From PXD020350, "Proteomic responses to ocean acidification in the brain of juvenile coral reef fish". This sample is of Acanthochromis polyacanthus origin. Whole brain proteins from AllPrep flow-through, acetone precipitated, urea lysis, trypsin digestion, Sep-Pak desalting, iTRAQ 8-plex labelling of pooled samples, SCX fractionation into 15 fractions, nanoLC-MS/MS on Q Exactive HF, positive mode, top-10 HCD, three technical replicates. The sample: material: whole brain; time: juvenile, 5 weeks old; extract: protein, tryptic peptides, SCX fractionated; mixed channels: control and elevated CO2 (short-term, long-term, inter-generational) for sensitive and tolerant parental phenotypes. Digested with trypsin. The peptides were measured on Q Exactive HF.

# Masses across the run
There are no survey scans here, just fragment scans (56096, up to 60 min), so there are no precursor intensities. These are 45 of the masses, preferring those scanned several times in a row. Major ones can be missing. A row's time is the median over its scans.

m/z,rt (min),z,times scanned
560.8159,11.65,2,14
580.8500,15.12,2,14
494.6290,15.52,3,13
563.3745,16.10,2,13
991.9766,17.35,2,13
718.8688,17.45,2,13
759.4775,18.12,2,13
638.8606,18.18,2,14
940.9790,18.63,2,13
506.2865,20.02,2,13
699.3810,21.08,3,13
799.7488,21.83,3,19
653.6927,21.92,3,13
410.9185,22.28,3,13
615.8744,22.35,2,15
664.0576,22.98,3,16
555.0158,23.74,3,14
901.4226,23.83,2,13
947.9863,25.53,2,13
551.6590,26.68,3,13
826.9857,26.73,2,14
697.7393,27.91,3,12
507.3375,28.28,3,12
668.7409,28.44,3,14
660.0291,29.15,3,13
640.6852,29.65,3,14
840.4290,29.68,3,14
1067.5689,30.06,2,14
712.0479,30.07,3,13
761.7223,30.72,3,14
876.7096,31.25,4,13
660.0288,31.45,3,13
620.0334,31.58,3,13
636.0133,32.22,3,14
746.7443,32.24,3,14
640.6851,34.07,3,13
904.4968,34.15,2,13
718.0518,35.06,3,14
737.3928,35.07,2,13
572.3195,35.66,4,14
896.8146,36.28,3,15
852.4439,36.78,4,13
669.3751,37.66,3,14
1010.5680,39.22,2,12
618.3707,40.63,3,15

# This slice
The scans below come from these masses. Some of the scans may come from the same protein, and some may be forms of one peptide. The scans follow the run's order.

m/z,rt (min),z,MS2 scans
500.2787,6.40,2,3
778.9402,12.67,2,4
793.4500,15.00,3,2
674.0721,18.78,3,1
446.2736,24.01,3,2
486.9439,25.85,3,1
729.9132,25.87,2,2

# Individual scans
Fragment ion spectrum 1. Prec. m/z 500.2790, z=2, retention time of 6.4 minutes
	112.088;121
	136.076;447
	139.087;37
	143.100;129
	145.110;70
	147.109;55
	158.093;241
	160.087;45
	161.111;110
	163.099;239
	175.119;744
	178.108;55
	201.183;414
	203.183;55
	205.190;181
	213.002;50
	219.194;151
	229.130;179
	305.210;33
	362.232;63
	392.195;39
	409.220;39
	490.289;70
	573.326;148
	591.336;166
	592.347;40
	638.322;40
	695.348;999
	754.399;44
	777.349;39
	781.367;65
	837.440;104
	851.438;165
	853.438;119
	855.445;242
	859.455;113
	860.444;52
Identified fragments:
m/z 175.119: y1 +R
m/z 409.220: y3 +YA
m/z 638.322: y6 +GAT
m/z 362.232: b1 +(+304.21)-G
m/z 490.289: b3 +GA
m/z 591.336: b4 +T
m/z 754.399: b5 +Y
m/z 158.093: y1-NH3
m/z 229.130: y2-NH3
m/z 573.326: b4-H2O
m/z 112.088: imm R-NH3
m/z 136.076: imm Y
m/z 305.210: tag ion
Sequence: (+304.21)-GGATYAR
Confidence: 0.98
Other possibilities: -

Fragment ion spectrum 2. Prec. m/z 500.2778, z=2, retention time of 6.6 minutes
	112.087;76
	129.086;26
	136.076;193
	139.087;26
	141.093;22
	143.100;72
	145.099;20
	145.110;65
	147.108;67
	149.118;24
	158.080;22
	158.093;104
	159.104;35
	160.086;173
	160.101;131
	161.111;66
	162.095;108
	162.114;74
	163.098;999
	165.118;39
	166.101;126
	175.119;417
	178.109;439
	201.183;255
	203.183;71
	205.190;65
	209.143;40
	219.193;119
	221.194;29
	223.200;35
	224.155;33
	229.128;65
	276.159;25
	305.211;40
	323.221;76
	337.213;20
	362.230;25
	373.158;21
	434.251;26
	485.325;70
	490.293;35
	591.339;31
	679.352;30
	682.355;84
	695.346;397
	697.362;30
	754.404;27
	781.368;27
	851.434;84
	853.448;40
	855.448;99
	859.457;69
Same precursor as scan 1 and at about the same time. The peaks in common include scan 1's b1, b3, b4, b5 and y1.
Identified fragments:
m/z 175.119: y1 +R
m/z 362.230: b1 +(+304.21)-G
m/z 490.293: b3 +GA
m/z 591.339: b4 +T
m/z 754.404: b5 +Y
m/z 158.093: y1-NH3
m/z 229.128: y2-NH3
m/z 112.087: imm R-NH3
m/z 136.076: imm Y
m/z 305.211: tag ion
Sequence: (+304.21)-GGATYAR
Confidence: 0.98
Other possibilities: -

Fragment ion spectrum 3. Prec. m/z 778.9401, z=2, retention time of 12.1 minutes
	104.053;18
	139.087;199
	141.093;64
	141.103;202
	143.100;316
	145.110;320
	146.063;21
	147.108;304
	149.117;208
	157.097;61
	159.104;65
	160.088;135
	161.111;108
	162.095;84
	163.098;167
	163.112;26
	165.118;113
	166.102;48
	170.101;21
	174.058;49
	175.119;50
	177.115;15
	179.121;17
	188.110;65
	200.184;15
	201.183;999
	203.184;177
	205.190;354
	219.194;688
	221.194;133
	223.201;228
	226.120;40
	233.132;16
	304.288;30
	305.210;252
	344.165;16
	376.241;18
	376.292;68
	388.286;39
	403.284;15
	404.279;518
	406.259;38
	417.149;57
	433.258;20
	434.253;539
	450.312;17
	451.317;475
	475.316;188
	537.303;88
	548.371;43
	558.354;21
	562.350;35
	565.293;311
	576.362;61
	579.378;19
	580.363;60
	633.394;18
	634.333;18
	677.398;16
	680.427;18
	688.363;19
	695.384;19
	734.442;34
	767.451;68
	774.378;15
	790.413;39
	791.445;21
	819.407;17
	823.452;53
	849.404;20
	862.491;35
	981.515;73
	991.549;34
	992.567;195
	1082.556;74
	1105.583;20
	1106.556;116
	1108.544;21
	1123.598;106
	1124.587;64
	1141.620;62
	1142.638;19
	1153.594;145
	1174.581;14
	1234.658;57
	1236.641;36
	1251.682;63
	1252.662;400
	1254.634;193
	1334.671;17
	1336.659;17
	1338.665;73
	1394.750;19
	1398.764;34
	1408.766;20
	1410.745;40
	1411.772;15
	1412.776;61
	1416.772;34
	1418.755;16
Identified fragments:
m/z 451.317: y1 +K(+304.21)
m/z 695.384: y3 +ED
m/z 823.452: y5 +GA
m/z 981.515: y7 +GT
m/z 1082.556: y8 +T
m/z 1153.594: y9 +A
m/z 404.279: b1 +(+304.21)-V
m/z 475.316: b2 +A
m/z 576.362: b3 +T
m/z 791.445: b6 +GTG
m/z 862.491: b7 +A
m/z 1106.556: b9 +ED
m/z 558.354: b3-H2O
m/z 548.371: a3
m/z 305.210: tag ion
Sequence: (+304.21)-VATGTGAEDK(+304.21)
Confidence: 0.98
Other possibilities: -

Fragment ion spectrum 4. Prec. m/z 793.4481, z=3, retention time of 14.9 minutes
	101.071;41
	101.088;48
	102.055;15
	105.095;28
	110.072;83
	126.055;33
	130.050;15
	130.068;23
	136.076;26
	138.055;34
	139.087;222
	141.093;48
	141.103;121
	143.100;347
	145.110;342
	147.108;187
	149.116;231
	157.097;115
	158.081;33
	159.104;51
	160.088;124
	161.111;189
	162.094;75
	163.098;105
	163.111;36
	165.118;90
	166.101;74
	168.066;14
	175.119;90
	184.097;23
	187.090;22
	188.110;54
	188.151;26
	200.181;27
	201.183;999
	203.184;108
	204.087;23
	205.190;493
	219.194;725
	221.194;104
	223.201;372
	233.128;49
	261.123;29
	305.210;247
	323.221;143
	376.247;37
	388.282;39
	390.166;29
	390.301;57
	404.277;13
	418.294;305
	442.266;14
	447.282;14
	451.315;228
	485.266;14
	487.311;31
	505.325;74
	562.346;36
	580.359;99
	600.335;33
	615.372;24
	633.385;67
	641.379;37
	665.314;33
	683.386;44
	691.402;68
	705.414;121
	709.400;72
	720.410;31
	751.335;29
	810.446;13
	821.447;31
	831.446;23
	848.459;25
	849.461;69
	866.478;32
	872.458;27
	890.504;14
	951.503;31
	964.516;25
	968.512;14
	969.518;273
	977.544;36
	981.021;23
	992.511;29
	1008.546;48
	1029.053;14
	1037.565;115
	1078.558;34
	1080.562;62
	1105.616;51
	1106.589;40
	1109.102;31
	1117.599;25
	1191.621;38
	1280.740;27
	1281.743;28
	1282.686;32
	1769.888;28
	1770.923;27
Identified fragments:
m/z 451.315: y1 +K(+304.21)
m/z 580.359: y2 +E
m/z 709.400: y3 +E
m/z 872.458: y4 +Y
m/z 969.518: y5 +P
m/z 485.266: y5(2+)
m/z 981.021: y11(2+)
m/z 418.294: b1 +(+304.21)-L
m/z 505.325: b2 +S
m/z 633.385: b3 +Q
m/z 720.410: b4 +S
m/z 849.461: b5 +E
m/z 1281.743: b6 +K(+304.21)
m/z 641.379: b6(2+)
m/z 705.414: b7(2+) +Q
m/z 964.516: b11(2+)
m/z 562.346: y2-H2O
m/z 691.402: y3-H2O
m/z 951.503: y5-H2O
m/z 1080.562: y6-NH3
m/z 821.447: y8-NH3(2+)
m/z 487.311: b2-H2O
m/z 615.372: b3-H2O
m/z 831.446: b5-H2O
m/z 390.301: a1
m/z 390.166: internal-PYE
m/z 101.071: imm Q
m/z 102.055: imm E
m/z 136.076: imm Y
m/z 305.210: tag ion
Sequence: (+304.21)-LSQSEK(+304.21)QPYEEK(+304.21)
Confidence: 0.99
Other possibilities: -

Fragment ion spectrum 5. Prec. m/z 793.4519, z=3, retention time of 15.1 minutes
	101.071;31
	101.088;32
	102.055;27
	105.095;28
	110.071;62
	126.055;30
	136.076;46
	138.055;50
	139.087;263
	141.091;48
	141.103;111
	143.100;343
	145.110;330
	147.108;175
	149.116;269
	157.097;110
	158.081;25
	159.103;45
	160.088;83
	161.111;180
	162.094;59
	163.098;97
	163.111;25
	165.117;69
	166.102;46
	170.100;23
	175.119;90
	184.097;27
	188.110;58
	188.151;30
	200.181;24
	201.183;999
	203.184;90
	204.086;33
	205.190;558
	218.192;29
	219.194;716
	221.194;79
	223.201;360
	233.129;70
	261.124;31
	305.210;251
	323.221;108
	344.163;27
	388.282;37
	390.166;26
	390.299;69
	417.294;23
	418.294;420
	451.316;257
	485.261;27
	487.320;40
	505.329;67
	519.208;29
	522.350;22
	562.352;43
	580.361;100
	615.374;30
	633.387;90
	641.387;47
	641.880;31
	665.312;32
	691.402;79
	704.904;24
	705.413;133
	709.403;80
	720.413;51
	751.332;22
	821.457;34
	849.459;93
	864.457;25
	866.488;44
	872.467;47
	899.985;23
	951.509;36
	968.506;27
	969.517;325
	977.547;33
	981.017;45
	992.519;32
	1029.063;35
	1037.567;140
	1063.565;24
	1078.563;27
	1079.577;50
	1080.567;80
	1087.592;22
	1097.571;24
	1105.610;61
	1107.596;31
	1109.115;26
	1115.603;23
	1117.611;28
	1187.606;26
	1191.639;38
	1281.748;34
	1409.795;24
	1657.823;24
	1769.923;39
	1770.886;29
Same precursor as scan 4 and at about the same time. The peaks in common include that scan's b7(2+), y1, y2, y3, y4, y5, y5(2+) and y11(2+).
Identified fragments:
m/z 451.316: y1 +K(+304.21)
m/z 580.361: y2 +E
m/z 709.403: y3 +E
m/z 872.467: y4 +Y
m/z 969.517: y5 +P
m/z 485.261: y5(2+)
m/z 1097.571: y6 +Q
m/z 981.017: y11(2+)
m/z 418.294: b1 +(+304.21)-L
m/z 505.329: b2 +S
m/z 633.387: b3 +Q
m/z 720.413: b4 +S
m/z 849.459: b5 +E
m/z 1281.748: b6 +K(+304.21)
m/z 641.387: b6(2+)
m/z 1409.795: b7 +Q
m/z 705.413: b7(2+)
m/z 899.985: b10(2+) +PYE
m/z 562.352: y2-H2O
m/z 691.402: y3-H2O
m/z 951.509: y5-H2O
m/z 1079.577: y6-H2O
m/z 1080.567: y6-NH3
m/z 821.457: y8-NH3(2+)
m/z 487.320: b2-H2O
m/z 615.374: b3-H2O
m/z 390.299: a1
m/z 390.166: internal-PYE
m/z 519.208: internal-PYEE
m/z 101.071: imm Q
m/z 102.055: imm E
m/z 136.076: imm Y
m/z 305.210: tag ion
Sequence: (+304.21)-LSQSEK(+304.21)QPYEEK(+304.21)
Confidence: 0.99
Other possibilities: -

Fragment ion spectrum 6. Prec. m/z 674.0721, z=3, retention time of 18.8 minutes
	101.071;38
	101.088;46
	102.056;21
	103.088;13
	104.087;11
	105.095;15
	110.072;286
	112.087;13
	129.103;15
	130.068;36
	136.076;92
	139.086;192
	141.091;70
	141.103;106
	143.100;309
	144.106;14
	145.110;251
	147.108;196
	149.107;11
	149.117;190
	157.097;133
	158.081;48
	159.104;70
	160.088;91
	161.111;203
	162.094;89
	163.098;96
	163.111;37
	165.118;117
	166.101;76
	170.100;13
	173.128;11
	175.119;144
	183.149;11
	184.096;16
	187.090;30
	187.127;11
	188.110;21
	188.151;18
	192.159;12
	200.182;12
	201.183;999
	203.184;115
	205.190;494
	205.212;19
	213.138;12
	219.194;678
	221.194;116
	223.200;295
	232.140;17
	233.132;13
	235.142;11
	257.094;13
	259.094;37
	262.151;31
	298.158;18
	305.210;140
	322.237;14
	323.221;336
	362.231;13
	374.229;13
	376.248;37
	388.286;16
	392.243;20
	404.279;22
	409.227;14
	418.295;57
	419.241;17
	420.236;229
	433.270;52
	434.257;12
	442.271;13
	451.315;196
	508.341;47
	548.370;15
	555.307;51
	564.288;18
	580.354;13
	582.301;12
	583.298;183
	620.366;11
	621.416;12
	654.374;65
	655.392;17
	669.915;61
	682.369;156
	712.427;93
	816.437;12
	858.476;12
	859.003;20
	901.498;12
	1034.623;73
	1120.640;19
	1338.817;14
Identified fragments:
m/z 451.315: y1 +K(+304.21)
m/z 508.341: y2 +G
m/z 655.392: y3 +F
m/z 712.427: y4 +G
m/z 1338.817: y7 +PPK(+304.21)
m/z 669.915: y7(2+)
m/z 420.236: b1 +(+304.21)-D
m/z 583.298: b2 +Y
m/z 682.369: b3 +V
m/z 392.243: a1
m/z 555.307: a2
m/z 654.374: a3
m/z 136.076: imm Y
m/z 305.210: tag ion
Sequence: (+304.21)-DYVPPK(+304.21)GFGK(+304.21)
Confidence: 0.90
Other possibilities: -

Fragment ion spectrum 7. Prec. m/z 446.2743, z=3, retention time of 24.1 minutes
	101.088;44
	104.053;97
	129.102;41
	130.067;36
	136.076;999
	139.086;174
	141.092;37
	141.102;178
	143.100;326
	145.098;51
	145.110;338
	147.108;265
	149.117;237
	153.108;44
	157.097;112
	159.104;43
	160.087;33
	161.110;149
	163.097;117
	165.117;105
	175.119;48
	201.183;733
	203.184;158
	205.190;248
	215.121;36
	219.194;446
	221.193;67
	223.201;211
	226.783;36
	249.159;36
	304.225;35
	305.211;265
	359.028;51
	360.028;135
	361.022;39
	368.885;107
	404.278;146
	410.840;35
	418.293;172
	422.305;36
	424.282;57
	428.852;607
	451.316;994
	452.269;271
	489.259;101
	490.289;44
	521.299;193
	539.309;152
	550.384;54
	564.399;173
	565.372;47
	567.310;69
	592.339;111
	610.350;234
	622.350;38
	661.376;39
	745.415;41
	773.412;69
Identified fragments: none made
Sequence: no peptide assigned

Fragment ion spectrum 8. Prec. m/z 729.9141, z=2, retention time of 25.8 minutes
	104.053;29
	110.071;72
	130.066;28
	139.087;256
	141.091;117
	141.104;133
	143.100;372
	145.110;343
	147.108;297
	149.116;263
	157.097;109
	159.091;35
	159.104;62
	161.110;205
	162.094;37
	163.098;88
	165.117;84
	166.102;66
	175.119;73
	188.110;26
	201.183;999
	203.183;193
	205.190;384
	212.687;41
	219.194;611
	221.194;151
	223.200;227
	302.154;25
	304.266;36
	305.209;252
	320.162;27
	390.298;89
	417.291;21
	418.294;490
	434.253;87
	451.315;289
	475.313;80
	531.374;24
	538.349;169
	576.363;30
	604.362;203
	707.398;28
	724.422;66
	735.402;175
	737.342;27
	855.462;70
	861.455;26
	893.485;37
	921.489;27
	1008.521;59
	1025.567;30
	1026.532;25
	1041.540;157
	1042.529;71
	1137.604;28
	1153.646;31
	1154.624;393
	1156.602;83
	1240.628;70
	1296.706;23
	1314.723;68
Identified fragments:
m/z 451.315: y1 +K(+304.21)
m/z 538.349: y2 +S
m/z 724.422: y3 +W
m/z 855.462: y4 +M
m/z 1041.540: y6 +GE
m/z 418.294: b1 +(+304.21)-L
m/z 475.313: b2 +G
m/z 604.362: b3 +E
m/z 735.402: b4 +M
m/z 921.489: b5 +W
m/z 1008.521: b6 +S
m/z 707.398: y3-NH3
m/z 390.298: a1
m/z 576.363: a3
m/z 893.485: a5
m/z 104.053: imm M
m/z 159.091: imm W
m/z 305.209: tag ion
Sequence: (+304.21)-LGEMWSK(+304.21)
Confidence: 0.99
Other possibilities: -

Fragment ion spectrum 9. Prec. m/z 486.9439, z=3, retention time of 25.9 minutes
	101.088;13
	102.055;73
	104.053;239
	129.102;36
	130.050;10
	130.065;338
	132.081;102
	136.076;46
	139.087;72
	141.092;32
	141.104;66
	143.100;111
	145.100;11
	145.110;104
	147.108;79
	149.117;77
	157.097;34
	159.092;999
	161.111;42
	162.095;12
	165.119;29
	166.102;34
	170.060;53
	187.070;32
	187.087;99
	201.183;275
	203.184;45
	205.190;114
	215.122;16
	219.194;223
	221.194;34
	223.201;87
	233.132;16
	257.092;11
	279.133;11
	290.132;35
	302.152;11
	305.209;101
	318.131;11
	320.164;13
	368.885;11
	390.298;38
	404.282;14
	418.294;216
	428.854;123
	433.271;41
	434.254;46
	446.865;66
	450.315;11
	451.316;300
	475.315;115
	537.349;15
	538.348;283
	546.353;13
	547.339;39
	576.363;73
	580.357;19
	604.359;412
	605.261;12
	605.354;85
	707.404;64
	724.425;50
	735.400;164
Same neutral mass as scan 8, in a different charge state and at about the same time. The peaks in common include that scan's b1, b2, b3, b4, y1, y2 and y3.
Identified fragments:
m/z 451.316: y1 +K(+304.21)
m/z 538.348: y2 +S
m/z 724.425: y3 +W
m/z 418.294: b1 +(+304.21)-L
m/z 475.315: b2 +G
m/z 604.359: b3 +E
m/z 735.400: b4 +M
m/z 707.404: y3-NH3
m/z 390.298: a1
m/z 576.363: a3
m/z 187.070: internal-GE
m/z 102.055: imm E
m/z 104.053: imm M
m/z 159.092: imm W
m/z 305.209: tag ion
Sequence: (+304.21)-LGEMWSK(+304.21)
Confidence: 0.99
Other possibilities: -

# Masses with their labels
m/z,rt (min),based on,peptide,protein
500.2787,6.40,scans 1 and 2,(+304.21)-GGATYAR,HMG box domain-containing protein (A0A3Q1I3G9)
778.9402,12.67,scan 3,(+304.21)-VATGTGAEDK(+304.21),Glypican-1 (A0A3Q1EEQ1)
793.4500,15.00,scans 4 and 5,(+304.21)-LSQSEK(+304.21)QPYEEK(+304.21),HMG box domain-containing protein (A0A3Q1I3G9)
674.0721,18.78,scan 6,(+304.21)-DYVPPK(+304.21)GFGK(+304.21),HMG box domain-containing protein (A0A3Q1I3G9)
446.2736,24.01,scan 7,unknown,-
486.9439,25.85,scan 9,(+304.21)-LGEMWSK(+304.21),HMG box domain-containing protein (A0A3Q1I3G9)
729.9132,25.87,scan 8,(+304.21)-LGEMWSK(+304.21),HMG box domain-containing protein (A0A3Q1I3G9)

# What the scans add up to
- Scans 1, 2, 4, 5, 6, 8 and 9: 4 peptides of HMG box domain-containing protein (A0A3Q1I3G9). These scans cover residues 61-70, 115-133 and 190-196 of its 222 residues.